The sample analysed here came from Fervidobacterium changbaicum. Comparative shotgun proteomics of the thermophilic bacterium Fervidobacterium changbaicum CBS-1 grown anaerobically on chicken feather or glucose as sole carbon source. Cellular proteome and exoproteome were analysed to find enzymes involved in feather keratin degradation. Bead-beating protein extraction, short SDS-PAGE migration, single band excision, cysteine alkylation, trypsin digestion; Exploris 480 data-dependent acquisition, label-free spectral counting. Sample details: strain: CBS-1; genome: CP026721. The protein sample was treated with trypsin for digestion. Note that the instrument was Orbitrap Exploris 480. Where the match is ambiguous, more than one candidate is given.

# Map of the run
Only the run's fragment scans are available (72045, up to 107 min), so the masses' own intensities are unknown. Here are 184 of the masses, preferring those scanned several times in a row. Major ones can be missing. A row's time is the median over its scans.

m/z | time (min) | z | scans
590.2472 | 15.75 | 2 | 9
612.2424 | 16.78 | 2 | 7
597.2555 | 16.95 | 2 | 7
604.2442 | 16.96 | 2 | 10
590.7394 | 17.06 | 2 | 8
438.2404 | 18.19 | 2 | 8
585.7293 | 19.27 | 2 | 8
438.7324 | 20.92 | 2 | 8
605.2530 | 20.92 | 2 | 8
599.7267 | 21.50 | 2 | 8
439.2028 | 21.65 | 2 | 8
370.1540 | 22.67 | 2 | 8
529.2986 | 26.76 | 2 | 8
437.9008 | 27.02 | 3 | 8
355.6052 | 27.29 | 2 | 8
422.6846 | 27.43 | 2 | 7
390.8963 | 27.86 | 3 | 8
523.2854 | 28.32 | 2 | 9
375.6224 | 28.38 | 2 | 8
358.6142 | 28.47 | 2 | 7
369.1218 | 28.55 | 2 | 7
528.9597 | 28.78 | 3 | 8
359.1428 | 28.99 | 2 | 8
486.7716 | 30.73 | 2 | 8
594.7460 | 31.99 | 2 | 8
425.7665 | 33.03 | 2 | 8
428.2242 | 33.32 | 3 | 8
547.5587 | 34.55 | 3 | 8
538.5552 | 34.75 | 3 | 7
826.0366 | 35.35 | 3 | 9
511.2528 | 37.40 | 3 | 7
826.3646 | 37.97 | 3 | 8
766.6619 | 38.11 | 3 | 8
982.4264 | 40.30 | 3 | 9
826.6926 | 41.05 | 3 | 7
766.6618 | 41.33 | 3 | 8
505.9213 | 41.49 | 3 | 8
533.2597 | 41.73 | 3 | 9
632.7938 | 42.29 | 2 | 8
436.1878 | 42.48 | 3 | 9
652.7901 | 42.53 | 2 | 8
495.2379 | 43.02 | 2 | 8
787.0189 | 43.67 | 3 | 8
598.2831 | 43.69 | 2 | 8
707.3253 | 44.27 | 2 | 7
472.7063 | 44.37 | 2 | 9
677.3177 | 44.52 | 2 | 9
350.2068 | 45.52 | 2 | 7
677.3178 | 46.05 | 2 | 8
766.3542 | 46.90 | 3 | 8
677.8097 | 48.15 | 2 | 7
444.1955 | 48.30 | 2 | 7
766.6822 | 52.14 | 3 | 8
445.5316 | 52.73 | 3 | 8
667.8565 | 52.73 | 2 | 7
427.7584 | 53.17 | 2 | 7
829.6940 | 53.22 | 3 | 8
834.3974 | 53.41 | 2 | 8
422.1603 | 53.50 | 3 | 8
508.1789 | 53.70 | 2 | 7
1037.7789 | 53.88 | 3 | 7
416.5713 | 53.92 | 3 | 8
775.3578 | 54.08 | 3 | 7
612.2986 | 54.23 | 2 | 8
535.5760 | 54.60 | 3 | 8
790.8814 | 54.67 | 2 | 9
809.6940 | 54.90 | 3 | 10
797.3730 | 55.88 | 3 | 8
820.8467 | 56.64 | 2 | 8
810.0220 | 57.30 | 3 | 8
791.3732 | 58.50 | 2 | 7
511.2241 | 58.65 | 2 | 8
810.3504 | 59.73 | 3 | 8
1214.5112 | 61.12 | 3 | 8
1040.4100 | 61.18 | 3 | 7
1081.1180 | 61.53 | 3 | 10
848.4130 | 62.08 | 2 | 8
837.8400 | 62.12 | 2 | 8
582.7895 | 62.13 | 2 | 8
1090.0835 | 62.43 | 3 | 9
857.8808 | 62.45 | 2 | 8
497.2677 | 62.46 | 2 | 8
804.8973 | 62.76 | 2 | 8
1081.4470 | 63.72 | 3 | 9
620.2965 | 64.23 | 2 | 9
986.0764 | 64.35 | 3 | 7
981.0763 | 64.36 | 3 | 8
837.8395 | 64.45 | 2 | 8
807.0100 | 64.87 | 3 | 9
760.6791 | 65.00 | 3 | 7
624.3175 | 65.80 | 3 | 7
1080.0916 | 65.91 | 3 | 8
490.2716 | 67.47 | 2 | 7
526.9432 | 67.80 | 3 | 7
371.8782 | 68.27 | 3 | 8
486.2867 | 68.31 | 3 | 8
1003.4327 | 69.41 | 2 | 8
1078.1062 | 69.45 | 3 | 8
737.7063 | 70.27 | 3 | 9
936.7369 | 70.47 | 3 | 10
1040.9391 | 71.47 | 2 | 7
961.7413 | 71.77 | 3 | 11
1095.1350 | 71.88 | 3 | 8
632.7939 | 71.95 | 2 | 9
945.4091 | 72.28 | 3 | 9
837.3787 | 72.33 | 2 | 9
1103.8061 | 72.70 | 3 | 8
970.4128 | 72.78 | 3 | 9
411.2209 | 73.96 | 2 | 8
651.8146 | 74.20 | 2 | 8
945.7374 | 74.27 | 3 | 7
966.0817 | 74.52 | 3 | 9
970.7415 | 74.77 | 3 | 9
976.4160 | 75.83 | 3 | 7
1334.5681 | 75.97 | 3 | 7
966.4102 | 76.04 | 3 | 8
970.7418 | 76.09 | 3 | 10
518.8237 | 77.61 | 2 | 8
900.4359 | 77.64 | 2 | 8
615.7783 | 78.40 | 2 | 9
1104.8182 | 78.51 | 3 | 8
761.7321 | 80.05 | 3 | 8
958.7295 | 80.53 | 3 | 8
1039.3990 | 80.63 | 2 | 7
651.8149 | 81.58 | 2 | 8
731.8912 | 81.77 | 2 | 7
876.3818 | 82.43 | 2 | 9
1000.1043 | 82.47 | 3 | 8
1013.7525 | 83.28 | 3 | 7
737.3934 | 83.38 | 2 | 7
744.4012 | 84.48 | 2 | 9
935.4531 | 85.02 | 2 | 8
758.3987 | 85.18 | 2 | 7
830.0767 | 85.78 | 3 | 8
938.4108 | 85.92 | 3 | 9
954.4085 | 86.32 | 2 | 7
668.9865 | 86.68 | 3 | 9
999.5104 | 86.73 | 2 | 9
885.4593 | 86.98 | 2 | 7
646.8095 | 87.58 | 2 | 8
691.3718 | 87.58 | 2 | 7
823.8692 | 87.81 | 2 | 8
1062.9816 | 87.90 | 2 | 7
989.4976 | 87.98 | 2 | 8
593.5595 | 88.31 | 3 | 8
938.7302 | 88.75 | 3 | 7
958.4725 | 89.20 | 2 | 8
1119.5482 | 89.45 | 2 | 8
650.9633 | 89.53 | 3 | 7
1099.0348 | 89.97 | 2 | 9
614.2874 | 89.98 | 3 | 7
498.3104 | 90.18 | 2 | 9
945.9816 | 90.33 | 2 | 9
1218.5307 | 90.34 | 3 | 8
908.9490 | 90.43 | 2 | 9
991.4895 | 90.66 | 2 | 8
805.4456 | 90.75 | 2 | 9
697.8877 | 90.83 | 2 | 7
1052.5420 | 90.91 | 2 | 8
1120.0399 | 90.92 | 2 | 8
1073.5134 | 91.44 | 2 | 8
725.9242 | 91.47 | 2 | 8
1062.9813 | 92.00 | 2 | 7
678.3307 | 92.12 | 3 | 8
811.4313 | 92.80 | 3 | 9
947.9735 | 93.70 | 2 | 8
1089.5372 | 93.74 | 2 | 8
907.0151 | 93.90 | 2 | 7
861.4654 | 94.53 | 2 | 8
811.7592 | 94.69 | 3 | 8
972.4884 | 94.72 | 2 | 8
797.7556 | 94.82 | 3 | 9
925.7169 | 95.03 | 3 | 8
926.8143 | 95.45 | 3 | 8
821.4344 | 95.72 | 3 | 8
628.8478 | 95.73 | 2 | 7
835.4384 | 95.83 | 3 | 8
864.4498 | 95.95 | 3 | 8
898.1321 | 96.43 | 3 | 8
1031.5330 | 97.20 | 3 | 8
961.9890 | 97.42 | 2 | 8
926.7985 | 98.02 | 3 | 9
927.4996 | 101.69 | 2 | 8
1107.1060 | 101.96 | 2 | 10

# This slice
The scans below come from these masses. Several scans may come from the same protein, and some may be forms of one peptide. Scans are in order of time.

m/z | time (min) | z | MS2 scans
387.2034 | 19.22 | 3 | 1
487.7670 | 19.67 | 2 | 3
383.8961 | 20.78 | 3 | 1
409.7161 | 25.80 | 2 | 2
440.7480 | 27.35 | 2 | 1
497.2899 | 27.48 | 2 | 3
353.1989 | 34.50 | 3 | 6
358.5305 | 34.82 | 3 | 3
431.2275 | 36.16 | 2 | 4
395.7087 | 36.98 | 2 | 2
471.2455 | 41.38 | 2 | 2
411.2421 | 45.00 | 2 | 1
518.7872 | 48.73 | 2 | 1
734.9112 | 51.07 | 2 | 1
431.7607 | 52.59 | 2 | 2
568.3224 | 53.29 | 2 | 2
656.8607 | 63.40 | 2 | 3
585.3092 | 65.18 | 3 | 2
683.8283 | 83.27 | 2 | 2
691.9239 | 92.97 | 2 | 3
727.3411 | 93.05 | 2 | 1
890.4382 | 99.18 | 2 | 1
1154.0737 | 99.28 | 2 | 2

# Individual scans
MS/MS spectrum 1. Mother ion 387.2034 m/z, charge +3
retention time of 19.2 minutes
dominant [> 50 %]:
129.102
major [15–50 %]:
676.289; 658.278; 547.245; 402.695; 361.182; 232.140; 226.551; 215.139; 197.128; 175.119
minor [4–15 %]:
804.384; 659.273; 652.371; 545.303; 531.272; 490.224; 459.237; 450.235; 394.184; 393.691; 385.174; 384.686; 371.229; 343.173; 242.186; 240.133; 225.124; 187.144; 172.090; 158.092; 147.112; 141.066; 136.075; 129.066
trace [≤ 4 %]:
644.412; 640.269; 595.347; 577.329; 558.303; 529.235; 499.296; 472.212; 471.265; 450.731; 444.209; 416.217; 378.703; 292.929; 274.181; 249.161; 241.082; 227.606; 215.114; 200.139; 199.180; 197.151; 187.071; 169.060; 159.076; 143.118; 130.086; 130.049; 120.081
Peak labels: 158.092 = y1-NH3, 159.076 = int EG-CO, 169.060 = int EG-H2O, 172.090 = y3-H2O^2, 175.119 = y1, 187.071 = int EG, 215.114 = y2-NH3, 215.139 = a2, 225.124 = b2-H2O, 232.140 = y2, 242.186 = int LK, 343.173 = y3-H2O, 361.182 = y3, 371.229 = int LKE, 393.691 = y7-H2O^2, 394.184 = y7-NH3^2, 402.695 = y7^2, 444.209 = int KEGE, 450.235 = y8-H2O^2, 459.237 = y8^2, 472.212 = y4-H2O, 490.224 = y4, 529.235 = y5-H2O, 547.245 = y5, 595.347 = b5-H2O, 652.371 = b6-H2O, 658.278 = y6-H2O, 676.289 = y6, 804.384 = y7
Ranking:
- ELLKEGEEGR, 99%

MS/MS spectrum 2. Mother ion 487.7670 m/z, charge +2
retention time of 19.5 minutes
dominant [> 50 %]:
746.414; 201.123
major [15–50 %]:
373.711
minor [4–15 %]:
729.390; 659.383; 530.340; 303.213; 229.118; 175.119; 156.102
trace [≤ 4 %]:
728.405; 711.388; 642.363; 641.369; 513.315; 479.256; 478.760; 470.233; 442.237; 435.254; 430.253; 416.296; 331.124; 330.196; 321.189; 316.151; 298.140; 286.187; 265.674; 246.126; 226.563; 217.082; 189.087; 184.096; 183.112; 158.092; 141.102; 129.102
Peak labels: 158.092 = y1-NH3, 175.119 = y1, 189.087 = int SE-CO, 201.123 = a2, 217.082 = int SE, 229.118 = b2, 265.674 = y4^2, 286.187 = y2-NH3, 298.140 = b3-H2O, 303.213 = y2, 316.151 = b3, 321.189 = y5-H2O^2, 330.196 = y5^2, 331.124 = int SEN, 373.711 = y6^2, 416.296 = y3, 430.253 = y7^2, 478.760 = parent-H2O^2, 479.256 = parent-NH3^2, 513.315 = y4-NH3, 530.340 = y4, 641.369 = y5-H2O, 659.383 = y5, 728.405 = y6-H2O, 729.390 = y6-NH3, 746.414 = y6
Ranking:
- DISENIKR, 99%

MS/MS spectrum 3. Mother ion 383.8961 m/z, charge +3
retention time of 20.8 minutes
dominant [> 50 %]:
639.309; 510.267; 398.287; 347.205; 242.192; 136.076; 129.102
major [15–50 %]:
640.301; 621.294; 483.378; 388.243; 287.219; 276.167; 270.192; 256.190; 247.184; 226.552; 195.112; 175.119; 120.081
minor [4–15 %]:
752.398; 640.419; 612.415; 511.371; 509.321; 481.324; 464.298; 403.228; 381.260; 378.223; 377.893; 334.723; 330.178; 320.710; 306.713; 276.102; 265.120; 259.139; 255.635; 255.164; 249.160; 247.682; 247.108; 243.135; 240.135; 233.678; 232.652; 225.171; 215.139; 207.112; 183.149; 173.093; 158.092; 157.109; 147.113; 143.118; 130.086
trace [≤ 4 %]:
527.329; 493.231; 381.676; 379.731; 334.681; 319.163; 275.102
Peak labels: 136.076 = imm. Y, 157.109 = y1-H2O, 158.092 = y1-NH3, 173.093 = int AT, 175.119 = y1, 215.139 = int IE-CO, 243.135 = int IE, 247.184 = b4-H2O^2, 255.635 = y4^2, 256.190 = b4^2, 259.139 = y2-NH3, 270.192 = b2, 276.167 = y2, 320.710 = b5^2, 330.178 = y3-NH3, 347.205 = y3, 377.893 = parent-H2O^3, 378.223 = parent-NH3^3, 381.260 = b3-NH3, 398.287 = b3, 483.378 = a4, 510.267 = y4, 511.371 = b4, 612.415 = a5, 621.294 = y5-H2O, 639.309 = y5, 640.419 = b5, 752.398 = y6
Ranking:
- RIKIEYATR, 99%

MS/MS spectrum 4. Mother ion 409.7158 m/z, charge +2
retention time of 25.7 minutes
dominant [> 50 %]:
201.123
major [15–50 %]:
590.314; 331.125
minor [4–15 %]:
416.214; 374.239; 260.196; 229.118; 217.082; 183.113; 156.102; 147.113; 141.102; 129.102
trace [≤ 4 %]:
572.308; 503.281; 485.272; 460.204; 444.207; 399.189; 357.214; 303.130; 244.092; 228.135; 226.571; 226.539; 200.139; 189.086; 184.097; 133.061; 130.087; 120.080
Relative to scan 2, this peptide measures about 156.10 Da lighter. Shared peaks include scan 2's b2. Shifted by that mass: scan 2's y2 to 147.113 (y1 here), y3 to 260.196 (y2 here), y4 to 374.239 (y3 here), y5 to 503.281 (y4 here), y6 to 590.314 (y5 here).
Peak labels: 129.102 = y1-H2O, 130.087 = y1-NH3, 147.113 = y1, 189.086 = int SE-CO, 200.139 = int NI-CO, 201.123 = a2, 217.082 = int SE, 228.135 = int NI, 229.118 = b2, 244.092 = int EN, 260.196 = y2, 331.125 = int SEN, 357.214 = y3-NH3, 374.239 = y3, 444.207 = int ISEN, 485.272 = y4-H2O, 503.281 = y4, 572.308 = y5-H2O, 590.314 = y5
Ranking:
- DISENIK, 90%

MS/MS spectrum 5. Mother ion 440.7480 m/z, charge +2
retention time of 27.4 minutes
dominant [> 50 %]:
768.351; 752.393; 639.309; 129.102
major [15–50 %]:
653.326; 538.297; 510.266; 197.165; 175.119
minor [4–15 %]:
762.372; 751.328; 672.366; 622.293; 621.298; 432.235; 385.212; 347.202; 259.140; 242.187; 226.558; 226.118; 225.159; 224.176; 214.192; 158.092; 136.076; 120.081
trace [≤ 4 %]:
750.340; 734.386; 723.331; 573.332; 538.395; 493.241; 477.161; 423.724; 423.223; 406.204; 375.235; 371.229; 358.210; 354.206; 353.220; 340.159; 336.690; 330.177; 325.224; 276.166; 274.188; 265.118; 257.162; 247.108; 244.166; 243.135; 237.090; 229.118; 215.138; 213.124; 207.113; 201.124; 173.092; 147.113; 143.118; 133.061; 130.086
Compared with scan 3, this peptide measures about 269.19 Da lighter. Recurring here: that scan's y1, y2, y3, y4, y5 and y6. Shifted by that mass: scan 3's b4 to 242.187 (b2 here), b5 to 371.229 (b3 here).
Peak labels: 136.076 = imm. Y, 158.092 = y1-NH3, 173.092 = int AT, 175.119 = y1, 214.192 = a2, 215.138 = int IE-CO, 224.176 = b2-H2O, 225.159 = b2-NH3, 242.187 = b2, 243.135 = int IE, 259.140 = y2-NH3, 276.166 = y2, 330.177 = y3-NH3, 347.202 = y3, 353.220 = b3-H2O, 354.206 = b3-NH3, 371.229 = b3, 432.235 = parent-NH3^2, 493.241 = y4-NH3, 510.266 = y4, 621.298 = y5-H2O, 639.309 = y5, 734.386 = y6-H2O, 752.393 = y6
Ranking:
- KIEYATR, 99%

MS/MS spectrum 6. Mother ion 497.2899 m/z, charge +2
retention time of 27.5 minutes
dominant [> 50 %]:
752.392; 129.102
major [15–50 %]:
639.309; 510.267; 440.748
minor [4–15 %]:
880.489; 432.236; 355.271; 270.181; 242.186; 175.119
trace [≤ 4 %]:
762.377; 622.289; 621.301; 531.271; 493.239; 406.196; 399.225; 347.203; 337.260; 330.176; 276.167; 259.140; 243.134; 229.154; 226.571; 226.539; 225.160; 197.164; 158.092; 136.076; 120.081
Compared with scan 5, this peptide measures about 113.08 Da heavier. The peaks in common include that scan's y1, y2, y3, y4, y5 and y6. Moved by the same mass: that scan's b2 to 355.271 (b3 here).
Peak labels: 136.076 = imm. Y, 158.092 = y1-NH3, 175.119 = y1, 225.160 = b2-NH3, 242.186 = b2, 243.134 = int IE, 259.140 = y2-NH3, 276.167 = y2, 330.176 = y3-NH3, 337.260 = b3-H2O, 347.203 = y3, 355.271 = b3, 406.196 = int IEY, 432.236 = y7-NH3^2, 440.748 = y7^2, 493.239 = y4-NH3, 510.267 = y4, 621.301 = y5-H2O, 622.289 = y5-NH3, 639.309 = y5, 752.392 = y6, 880.489 = y7
Ranking:
- IKIEYATR, 99%

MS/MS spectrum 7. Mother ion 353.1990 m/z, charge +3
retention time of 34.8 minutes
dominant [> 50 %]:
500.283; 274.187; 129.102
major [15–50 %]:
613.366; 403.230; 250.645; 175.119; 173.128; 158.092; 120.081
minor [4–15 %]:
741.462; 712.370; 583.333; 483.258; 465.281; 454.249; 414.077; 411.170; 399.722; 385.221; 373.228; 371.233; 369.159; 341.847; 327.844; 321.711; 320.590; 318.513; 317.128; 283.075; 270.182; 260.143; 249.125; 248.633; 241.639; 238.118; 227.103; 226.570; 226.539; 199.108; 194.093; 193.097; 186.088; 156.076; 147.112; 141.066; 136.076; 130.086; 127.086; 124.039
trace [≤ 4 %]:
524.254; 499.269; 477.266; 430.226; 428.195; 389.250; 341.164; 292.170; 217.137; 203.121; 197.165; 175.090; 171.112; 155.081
Peak labels: 158.092 = a2, 175.119 = y1, 186.088 = b2, 199.108 = int PE-CO, 227.103 = int PE, 241.639 = y4-H2O^2, 250.645 = y4^2, 260.143 = int MK, 274.187 = y2, 317.128 = b3, 371.233 = y6^2, 373.228 = int MKI, 385.221 = y3-H2O, 403.230 = y3, 428.195 = b4-NH3, 483.258 = y4-NH3, 500.283 = y4, 613.366 = y5, 741.462 = y6
Ranking:
- NAMKIPEVR, 99%

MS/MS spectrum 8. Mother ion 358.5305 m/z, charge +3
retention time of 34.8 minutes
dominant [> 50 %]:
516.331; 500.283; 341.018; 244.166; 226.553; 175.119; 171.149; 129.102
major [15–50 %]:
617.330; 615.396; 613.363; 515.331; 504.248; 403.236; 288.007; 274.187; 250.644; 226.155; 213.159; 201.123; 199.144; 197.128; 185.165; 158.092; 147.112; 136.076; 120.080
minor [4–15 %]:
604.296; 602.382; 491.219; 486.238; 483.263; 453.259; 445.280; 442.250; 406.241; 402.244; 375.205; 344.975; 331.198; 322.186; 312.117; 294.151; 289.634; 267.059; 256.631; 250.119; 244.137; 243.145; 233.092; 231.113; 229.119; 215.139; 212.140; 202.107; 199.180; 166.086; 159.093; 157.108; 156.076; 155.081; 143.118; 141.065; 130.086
Relative to scan 7, the neutral mass is about 15.99 Da heavier. The peaks in common include scan 7's y1, y2, y4, y4^2 and y5.
Peak labels: 157.108 = y1-H2O, 158.092 = a2, 175.119 = y1, 231.113 = b4^2, 250.644 = y4^2, 274.187 = y2, 500.283 = y4, 613.363 = y5
Ranking:
- NAM(+15.99)KIPEVR, 98%

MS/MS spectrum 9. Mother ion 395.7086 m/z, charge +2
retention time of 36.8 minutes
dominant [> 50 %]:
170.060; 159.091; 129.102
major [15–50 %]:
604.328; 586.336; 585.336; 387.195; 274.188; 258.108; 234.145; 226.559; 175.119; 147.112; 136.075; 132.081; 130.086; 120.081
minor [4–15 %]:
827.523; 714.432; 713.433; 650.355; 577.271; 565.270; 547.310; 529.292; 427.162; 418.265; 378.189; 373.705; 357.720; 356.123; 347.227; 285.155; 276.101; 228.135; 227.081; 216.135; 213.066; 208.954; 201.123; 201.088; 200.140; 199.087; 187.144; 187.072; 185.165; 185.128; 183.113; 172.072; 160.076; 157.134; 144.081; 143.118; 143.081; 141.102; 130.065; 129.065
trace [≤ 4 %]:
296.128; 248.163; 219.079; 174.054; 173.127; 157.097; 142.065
Peak labels: 129.102 = y1-H2O, 130.086 = y1-NH3, 147.112 = y1, 159.091 = imm. W, 201.123 = y4-NH3^2, 216.135 = y2-H2O, 234.145 = y2, 258.108 = int GEA, 347.227 = y3, 387.195 = parent-NH3^2, 418.265 = y4, 529.292 = y5-H2O, 547.310 = y5, 604.328 = y6
Ranking:
- WGEALSK, 99%

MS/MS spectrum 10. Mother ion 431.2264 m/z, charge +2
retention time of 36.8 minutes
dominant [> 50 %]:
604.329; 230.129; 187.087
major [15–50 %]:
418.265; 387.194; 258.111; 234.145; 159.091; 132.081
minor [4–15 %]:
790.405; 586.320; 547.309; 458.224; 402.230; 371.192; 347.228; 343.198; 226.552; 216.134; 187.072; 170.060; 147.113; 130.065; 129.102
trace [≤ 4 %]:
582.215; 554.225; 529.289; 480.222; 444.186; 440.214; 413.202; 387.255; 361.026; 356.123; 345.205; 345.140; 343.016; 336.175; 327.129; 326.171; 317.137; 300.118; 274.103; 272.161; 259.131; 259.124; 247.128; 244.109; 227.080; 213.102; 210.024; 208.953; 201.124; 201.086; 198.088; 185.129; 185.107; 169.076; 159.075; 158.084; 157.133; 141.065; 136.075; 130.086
Relative to scan 9, this peptide measures about 71.04 Da heavier. Shared peaks include scan 9's y1, y2, y3, y4, y5 and y6.
Peak labels: 129.102 = y1-H2O, 130.086 = y1-NH3, 147.113 = y1, 157.133 = int AL-CO, 159.075 = int GE-CO, 159.091 = imm. W, 185.129 = int AL, 187.072 = int GE, 201.086 = int EA, 201.124 = y4-NH3^2, 216.134 = y2-H2O, 230.129 = a2, 234.145 = y2, 244.109 = int WG, 272.161 = int ALS, 347.228 = y3, 371.192 = int GEAL, 387.194 = y7-NH3^2, 418.265 = y4, 444.186 = b4, 547.309 = y5, 586.320 = y6-H2O, 604.329 = y6, 790.405 = y7
Ranking:
- AWGEALSK, 99%

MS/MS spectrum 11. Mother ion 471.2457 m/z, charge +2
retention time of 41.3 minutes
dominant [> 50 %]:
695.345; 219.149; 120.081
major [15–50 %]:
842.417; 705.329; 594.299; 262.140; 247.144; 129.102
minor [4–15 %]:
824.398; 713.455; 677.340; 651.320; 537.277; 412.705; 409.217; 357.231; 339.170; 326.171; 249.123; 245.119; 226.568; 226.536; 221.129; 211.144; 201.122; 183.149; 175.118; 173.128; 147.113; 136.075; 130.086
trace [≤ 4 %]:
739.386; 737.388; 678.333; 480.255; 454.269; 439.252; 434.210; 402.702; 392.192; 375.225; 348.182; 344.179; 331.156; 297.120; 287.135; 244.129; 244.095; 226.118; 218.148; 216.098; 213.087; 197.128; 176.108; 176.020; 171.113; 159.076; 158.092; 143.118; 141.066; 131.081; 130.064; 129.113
Peak labels: 120.081 = imm. F, 129.113 = imm. R, 131.081 = int TG-CO, 141.066 = int TG-H2O, 158.092 = y1-NH3, 159.076 = int TG, 175.118 = y1, 216.098 = int TGG, 219.149 = a2, 221.129 = int FT-CO, 247.144 = b2, 249.123 = int FT, 287.135 = int TGGA, 339.170 = y7-H2O^2, 348.182 = y7^2, 392.192 = y3-NH3, 409.217 = y3, 412.705 = y8-H2O^2, 480.255 = y4, 537.277 = y5, 594.299 = y6, 677.340 = y7-H2O, 695.345 = y7, 824.398 = y8-H2O, 842.417 = y8
Ranking:
- VFTGGAFSR, 99%

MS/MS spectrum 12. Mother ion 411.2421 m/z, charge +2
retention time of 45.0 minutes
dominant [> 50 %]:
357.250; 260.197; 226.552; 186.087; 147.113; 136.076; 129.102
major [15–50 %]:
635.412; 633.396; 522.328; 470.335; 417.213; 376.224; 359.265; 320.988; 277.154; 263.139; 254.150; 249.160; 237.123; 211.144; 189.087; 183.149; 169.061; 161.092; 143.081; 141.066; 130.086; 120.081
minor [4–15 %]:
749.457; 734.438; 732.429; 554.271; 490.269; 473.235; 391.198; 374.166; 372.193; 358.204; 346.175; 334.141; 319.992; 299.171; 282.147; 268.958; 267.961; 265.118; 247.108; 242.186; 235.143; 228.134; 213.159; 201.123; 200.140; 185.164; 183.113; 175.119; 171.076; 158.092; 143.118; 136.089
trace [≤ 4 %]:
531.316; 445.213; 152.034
Peak labels: 129.102 = y1-H2O, 130.086 = y1-NH3, 136.076 = imm. Y, 147.113 = y1, 161.092 = a2, 171.076 = b2-H2O, 189.087 = b2, 242.186 = y2-H2O, 260.197 = y2, 334.141 = b3-H2O, 357.250 = y3, 470.335 = y4, 633.396 = y5, 734.438 = y6
Ranking:
- STYLPIK, 99%

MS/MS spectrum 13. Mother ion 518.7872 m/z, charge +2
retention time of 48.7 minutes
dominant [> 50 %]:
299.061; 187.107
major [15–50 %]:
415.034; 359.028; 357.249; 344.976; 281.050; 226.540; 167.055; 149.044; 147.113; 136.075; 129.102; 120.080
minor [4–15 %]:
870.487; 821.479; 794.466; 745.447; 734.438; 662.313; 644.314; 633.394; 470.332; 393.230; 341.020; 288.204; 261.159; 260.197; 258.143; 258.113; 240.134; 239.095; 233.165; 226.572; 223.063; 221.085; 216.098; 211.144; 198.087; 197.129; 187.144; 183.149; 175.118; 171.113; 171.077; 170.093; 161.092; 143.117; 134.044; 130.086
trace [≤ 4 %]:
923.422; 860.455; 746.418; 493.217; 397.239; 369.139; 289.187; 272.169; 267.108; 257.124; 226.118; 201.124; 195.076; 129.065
Compared with scan 12, the neutral mass is about 215.09 Da heavier. Recurring here: scan 12's y1, y2, y3, y4, y5 and y6.
Peak labels: 129.102 = y1-H2O, 130.086 = y1-NH3, 136.075 = imm. Y, 147.113 = y1, 198.087 = b3-H2O, 216.098 = b3, 260.197 = y2, 357.249 = y3, 470.332 = y4, 633.394 = y5, 662.313 = b7-H2O, 734.438 = y6, 821.479 = y7
Ranking:
- GGTSTYLPIK, 99%

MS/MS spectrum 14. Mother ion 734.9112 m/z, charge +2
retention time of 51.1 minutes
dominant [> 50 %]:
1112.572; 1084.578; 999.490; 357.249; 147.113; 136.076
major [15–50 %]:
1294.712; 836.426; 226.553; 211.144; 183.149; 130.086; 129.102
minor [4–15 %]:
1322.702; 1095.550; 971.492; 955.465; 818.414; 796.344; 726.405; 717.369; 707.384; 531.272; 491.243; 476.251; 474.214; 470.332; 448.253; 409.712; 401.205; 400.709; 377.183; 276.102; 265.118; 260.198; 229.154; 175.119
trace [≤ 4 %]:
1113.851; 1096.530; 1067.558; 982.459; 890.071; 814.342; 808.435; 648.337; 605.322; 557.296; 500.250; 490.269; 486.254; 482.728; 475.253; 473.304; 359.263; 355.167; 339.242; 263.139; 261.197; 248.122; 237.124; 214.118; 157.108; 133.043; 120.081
Relative to scan 13, the neutral mass is about 432.25 Da heavier. The peaks in common include scan 13's y1, y2, y3 and y4. Moved by the same mass: that scan's b3 to 648.337 (b6 here).
Peak labels: 129.102 = y1-H2O, 130.086 = y1-NH3, 136.076 = imm. Y, 147.113 = y1, 183.149 = int LP-CO, 211.144 = int LP, 237.124 = int TY-CO, 260.198 = y2, 265.118 = int TY, 339.242 = y3-H2O, 357.249 = y3, 409.712 = b8-H2O^2, 470.332 = y4, 475.253 = int TYLP, 490.269 = b4, 491.243 = b9-H2O^2, 500.250 = b9^2, 605.322 = b11^2, 648.337 = b6, 717.369 = b7-H2O, 726.405 = parent-NH3^2, 808.435 = a8, 818.414 = b8-H2O, 836.426 = b8, 971.492 = a9, 982.459 = b9-NH3, 999.490 = b9, 1084.578 = a10, 1095.550 = b10-NH3, 1112.572 = b10, 1294.712 = y12-H2O, 1322.702 = b12
Ranking:
- RIYGGTSTYLPIK, 99%

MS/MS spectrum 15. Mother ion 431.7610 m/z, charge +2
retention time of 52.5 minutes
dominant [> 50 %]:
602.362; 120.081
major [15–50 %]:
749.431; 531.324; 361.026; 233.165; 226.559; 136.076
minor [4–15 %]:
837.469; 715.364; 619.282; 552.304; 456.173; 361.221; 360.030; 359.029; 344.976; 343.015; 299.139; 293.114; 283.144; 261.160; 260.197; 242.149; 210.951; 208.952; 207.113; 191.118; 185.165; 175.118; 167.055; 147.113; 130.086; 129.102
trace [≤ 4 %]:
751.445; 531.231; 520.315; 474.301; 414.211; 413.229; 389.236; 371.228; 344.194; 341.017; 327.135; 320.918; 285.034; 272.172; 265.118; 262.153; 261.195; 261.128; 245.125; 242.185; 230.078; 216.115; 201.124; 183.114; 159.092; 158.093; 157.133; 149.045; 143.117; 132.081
Peak labels: 120.081 = imm. F, 158.093 = y1-NH3, 175.118 = y1, 233.165 = a2, 242.149 = int AGI, 245.125 = y2-NH3, 261.160 = b2, 262.153 = y2, 344.194 = y3-NH3, 361.221 = y3, 474.301 = y4, 531.324 = y5, 602.362 = y6, 749.431 = y7
Ranking:
- IFAGIVSR, 99%

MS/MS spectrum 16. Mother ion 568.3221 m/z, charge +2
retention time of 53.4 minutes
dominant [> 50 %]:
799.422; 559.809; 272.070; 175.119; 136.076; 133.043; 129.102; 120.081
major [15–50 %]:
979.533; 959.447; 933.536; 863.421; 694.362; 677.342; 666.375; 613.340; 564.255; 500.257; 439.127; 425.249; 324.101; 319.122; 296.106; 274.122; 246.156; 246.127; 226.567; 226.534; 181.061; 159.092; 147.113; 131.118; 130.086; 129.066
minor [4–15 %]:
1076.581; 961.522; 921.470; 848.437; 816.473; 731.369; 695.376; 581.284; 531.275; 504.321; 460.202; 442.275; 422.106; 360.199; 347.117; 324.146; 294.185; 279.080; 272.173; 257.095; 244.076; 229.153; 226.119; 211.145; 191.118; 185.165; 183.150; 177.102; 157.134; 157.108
Peak labels: 120.081 = imm. F, 136.076 = imm. Y, 157.108 = y1-H2O, 175.119 = y1, 425.249 = y4-NH3, 442.275 = y4, 559.809 = parent-NH3^2, 564.255 = b5-NH3, 581.284 = b5, 666.375 = a6, 677.342 = b6-NH3, 694.362 = b6, 816.473 = y8, 848.437 = b8, 961.522 = b9, 979.533 = y9
Ranking:
- RYGGFIPGIR, 99%

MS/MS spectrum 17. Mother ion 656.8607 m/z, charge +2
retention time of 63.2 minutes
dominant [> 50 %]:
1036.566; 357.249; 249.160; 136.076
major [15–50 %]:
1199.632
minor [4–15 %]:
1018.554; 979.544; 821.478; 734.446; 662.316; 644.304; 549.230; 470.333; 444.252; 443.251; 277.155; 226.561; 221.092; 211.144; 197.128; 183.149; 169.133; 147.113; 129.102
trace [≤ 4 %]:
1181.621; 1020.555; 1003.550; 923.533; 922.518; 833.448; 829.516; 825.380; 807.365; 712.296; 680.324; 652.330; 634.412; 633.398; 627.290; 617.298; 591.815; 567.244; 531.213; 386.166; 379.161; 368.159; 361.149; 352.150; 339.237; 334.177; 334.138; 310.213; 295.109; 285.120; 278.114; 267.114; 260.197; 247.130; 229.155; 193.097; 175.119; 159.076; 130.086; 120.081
Relative to scan 14, the neutral mass is about 156.10 Da lighter. The peaks in common include scan 14's y1, y2, y3 and y4. Shifted by that mass: that scan's b4 to 334.177 (b3 here), b8 to 680.324 (b7 here).
Peak labels: 129.102 = y1-H2O, 130.086 = y1-NH3, 136.076 = imm. Y, 147.113 = y1, 159.076 = int GT, 183.149 = int LP-CO, 193.097 = int YG-CO, 211.144 = int LP, 221.092 = int YG, 249.160 = a2, 260.197 = y2, 277.155 = b2, 278.114 = int YGG, 334.138 = int STY-H2O, 334.177 = b3, 339.237 = y3-H2O, 352.150 = int STY, 357.249 = y3, 379.161 = int YGGT, 470.333 = y4, 633.398 = y5, 652.330 = a7, 662.316 = b7-H2O, 680.324 = b7, 734.446 = y6, 821.478 = y7, 825.380 = b8-H2O, 922.518 = y8, 979.544 = y9, 1018.554 = y10-H2O, 1036.566 = y10, 1181.621 = y11-H2O, 1199.632 = y11
Ranking:
- IYGGTSTYLPIK, 99%

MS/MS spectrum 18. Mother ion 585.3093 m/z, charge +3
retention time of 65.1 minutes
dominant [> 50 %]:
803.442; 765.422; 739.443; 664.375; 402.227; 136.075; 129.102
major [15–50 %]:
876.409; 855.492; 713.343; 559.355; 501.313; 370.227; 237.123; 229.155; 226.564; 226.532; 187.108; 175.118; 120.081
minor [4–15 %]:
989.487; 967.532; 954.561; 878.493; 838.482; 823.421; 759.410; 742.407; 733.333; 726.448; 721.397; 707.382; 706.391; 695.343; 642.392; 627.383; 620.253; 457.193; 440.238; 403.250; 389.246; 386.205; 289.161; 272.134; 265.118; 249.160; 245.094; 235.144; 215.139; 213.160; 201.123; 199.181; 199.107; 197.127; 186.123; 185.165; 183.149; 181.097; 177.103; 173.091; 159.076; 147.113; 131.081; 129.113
Peak labels: 129.113 = imm. R, 136.075 = imm. Y, 175.118 = y1, 272.134 = y2-NH3, 289.161 = y2, 457.193 = int PTEE, 501.313 = y4, 620.253 = int PTEEY, 664.375 = y5, 713.343 = b7, 733.333 = int PTEEYI, 765.422 = y6, 876.409 = b8, 989.487 = b9
Ranking:
- AGKPTEEYITYVLNR, 99%

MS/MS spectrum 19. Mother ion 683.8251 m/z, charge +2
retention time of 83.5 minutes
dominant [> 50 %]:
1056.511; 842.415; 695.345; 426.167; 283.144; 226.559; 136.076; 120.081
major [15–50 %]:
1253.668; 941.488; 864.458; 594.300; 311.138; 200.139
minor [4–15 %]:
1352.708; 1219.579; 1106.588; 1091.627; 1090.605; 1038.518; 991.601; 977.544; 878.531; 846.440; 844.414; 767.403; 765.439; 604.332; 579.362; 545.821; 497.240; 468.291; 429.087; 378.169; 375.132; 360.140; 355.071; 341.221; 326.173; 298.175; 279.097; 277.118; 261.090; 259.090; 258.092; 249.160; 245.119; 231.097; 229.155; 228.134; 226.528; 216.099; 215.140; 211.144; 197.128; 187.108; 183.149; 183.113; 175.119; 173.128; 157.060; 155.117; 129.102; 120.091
Against scan 11, the neutral mass is about 425.16 Da heavier. The peaks in common include scan 11's y1, y6, y7 and y8.
Peak labels: 120.081 = imm. F, 136.076 = imm. Y, 175.119 = y1, 216.099 = int TGG, 279.097 = int YD, 283.144 = a2, 311.138 = b2, 378.169 = int YDV, 426.167 = b3, 594.300 = y6, 695.345 = y7, 842.415 = y8, 941.488 = y9, 1056.511 = y10, 1219.579 = y11
Ranking:
- FYDVFTGGAFSR, 99%

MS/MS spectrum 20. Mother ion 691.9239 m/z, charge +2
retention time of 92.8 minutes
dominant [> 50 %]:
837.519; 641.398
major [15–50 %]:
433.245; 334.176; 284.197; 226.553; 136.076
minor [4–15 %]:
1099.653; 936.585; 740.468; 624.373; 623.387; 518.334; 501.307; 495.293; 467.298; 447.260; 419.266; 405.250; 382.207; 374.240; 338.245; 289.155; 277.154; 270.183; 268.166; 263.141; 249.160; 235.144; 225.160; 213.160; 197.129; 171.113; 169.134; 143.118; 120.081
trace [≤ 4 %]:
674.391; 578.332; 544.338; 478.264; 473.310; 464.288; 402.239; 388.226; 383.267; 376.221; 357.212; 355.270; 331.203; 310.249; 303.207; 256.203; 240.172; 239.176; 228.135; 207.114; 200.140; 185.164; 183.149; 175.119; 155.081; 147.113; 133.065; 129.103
Peak labels: 129.103 = y1-H2O, 136.076 = imm. Y, 143.118 = a2, 147.113 = y1, 155.081 = int PG, 169.134 = int VP-CO, 171.113 = b2, 197.129 = int VP, 200.140 = int IN-CO, 228.135 = int IN, 235.144 = int YV-CO, 249.160 = int IY-CO, 256.203 = a3, 263.141 = int YV, 268.166 = int PGI, 277.154 = int IY, 284.197 = b3, 334.176 = int GIY, 357.212 = y3-NH3, 374.240 = y3, 376.221 = int IYV, 382.207 = int PGIN, 419.266 = y8^2, 433.245 = int GIYV, 447.260 = b4, 464.288 = int PVPGI, 495.293 = int PGINI, 578.332 = int PVPGIN, 624.373 = y6-NH3, 641.398 = y6, 740.468 = y7, 837.519 = y8, 936.585 = y9, 1099.653 = y10
Ranking:
- LGIYVPVPGINIK, 99%

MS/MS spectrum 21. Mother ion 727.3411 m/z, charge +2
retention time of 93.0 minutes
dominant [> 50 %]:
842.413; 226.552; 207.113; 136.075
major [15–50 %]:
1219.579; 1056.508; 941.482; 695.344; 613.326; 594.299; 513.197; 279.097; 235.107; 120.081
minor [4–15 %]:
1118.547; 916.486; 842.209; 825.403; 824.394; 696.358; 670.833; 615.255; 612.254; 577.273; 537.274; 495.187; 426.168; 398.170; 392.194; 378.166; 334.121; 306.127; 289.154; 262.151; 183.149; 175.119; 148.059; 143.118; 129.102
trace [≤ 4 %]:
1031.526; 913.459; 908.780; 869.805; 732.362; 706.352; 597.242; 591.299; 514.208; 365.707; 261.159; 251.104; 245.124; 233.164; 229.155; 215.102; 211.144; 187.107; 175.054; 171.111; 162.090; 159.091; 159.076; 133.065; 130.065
Against scan 19, the neutral mass is about 87.03 Da heavier. Shared peaks include that scan's y1, y6, y7, y8, y9, y10 and y11. Moved by the same mass: scan 19's b2 to 398.170 (b3 here), b3 to 513.197 (b4 here).
Peak labels: 120.081 = imm. F, 136.075 = imm. Y, 159.076 = int TG, 175.119 = y1, 187.107 = int DV-CO, 207.113 = a2, 215.102 = int DV, 235.107 = b2, 245.124 = y2-NH3, 251.104 = int YD-CO, 262.151 = y2, 279.097 = int YD, 378.166 = int YDV, 392.194 = y3-NH3, 398.170 = b3, 426.168 = int FYD, 495.187 = b4-H2O, 513.197 = b4, 537.274 = y5, 577.273 = y6-NH3, 594.299 = y6, 695.344 = y7, 842.413 = y8, 941.482 = y9, 1056.508 = y10, 1219.579 = y11
Ranking:
- SFYDVFTGGAFSR, 99%

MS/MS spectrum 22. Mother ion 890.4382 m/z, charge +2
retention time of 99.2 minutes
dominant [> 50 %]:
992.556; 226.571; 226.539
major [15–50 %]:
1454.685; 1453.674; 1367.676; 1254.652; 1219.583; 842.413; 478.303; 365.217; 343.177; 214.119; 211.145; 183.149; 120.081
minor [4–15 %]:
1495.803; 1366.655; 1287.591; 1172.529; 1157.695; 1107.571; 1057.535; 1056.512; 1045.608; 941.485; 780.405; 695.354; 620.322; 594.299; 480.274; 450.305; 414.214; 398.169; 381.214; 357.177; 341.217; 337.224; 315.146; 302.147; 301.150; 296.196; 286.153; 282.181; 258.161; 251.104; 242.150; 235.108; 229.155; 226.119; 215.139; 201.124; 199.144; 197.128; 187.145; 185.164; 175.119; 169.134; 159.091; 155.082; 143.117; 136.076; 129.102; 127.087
Against scan 21, this peptide measures about 326.19 Da heavier. Shared peaks include that scan's y1, y6, y7, y8, y9, y10 and y11.
Peak labels: 120.081 = imm. F, 136.076 = imm. Y, 175.119 = y1, 214.119 = b3, 398.169 = int SFY, 594.299 = y6, 695.354 = y7, 842.413 = y8, 941.485 = y9, 1056.512 = y10, 1219.583 = y11, 1366.655 = y12, 1453.674 = y13, 1454.685 = y13+i
Ranking:
- GGVLSFYDVFTGGAFSR, 99%

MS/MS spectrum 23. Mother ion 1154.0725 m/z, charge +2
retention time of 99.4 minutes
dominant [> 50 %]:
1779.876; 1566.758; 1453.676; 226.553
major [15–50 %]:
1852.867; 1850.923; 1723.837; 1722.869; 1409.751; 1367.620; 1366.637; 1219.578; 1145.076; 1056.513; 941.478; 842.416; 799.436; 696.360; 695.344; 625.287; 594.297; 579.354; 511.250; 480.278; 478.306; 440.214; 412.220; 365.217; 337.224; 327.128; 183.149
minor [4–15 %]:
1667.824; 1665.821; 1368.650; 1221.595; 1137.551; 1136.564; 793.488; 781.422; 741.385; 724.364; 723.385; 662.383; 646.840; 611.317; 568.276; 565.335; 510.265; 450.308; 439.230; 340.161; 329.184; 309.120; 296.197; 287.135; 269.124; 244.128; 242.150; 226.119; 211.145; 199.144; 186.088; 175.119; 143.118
Against scan 22, the neutral mass is about 527.27 Da heavier. Recurring here: that scan's y1, y6, y7, y8, y9, y10, y11 and y13. Shifted by that mass: that scan's b3 to 741.385 (b9 here).
Peak labels: 175.119 = y1, 186.088 = b2, 242.150 = int GLA, 269.124 = b3-H2O, 287.135 = b3, 327.128 = b4-NH3, 329.184 = int GTGL, 439.230 = b5-H2O, 440.214 = b5-NH3, 510.265 = b6-H2O, 511.250 = b6-NH3, 568.276 = b7-NH3, 594.297 = y6, 625.287 = b8-NH3, 695.344 = y7, 723.385 = b9-H2O, 724.364 = b9-NH3, 741.385 = b9, 842.416 = y8, 941.478 = y9, 1056.513 = y10, 1145.076 = parent-H2O^2, 1219.578 = y11, 1366.637 = b14, 1453.676 = y13, 1566.758 = y14, 1665.821 = y15, 1722.869 = y16, 1779.876 = y17, 1850.923 = y18
Ranking:
- QGTGLAGGVLSFYDVFTGGAFSR, 99%

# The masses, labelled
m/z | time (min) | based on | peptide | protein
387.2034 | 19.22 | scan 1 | ELLKEGEEGR | secY
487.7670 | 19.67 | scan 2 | DISENIKR | secY
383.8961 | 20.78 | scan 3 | RIKIEYATR | secY
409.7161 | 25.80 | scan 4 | DISENIK | secY
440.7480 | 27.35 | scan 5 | KIEYATR | secY
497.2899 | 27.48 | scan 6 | IKIEYATR | secY
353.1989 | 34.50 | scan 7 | NAMKIPEVR | secY
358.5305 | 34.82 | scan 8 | NAM(+15.99)KIPEVR | secY
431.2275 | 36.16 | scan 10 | AWGEALSK | secY
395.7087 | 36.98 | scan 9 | WGEALSK | secY
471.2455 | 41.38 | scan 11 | VFTGGAFSR | secY
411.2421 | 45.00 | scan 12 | STYLPIK | secY
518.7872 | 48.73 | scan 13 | GGTSTYLPIK | secY
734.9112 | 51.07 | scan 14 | RIYGGTSTYLPIK | secY
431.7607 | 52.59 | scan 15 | IFAGIVSR | secY
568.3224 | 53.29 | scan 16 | RYGGFIPGIR | secY
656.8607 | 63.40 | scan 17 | IYGGTSTYLPIK | secY
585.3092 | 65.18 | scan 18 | AGKPTEEYITYVLNR | secY
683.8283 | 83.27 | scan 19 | FYDVFTGGAFSR | secY
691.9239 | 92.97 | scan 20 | LGIYVPVPGINIK | secY
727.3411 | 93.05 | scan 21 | SFYDVFTGGAFSR | secY
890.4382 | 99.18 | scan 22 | GGVLSFYDVFTGGAFSR | secY
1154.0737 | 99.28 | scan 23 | QGTGLAGGVLSFYDVFTGGAFSR | secY

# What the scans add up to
- Scans 1, 2, 3, 4, 5, 6, 7, 8, 9, 10, 11, 12, 13, 14, 15, 16, 17, 18, 19, 20, 21, 22 and 23: 22 peptides of Protein translocase subunit SecY (secY, A0ABX5QRV1). These scans cover residues 7-15, 30-73, 103-112, 188-195, 236-244, 249-261 and 327-358 of its 428 residues.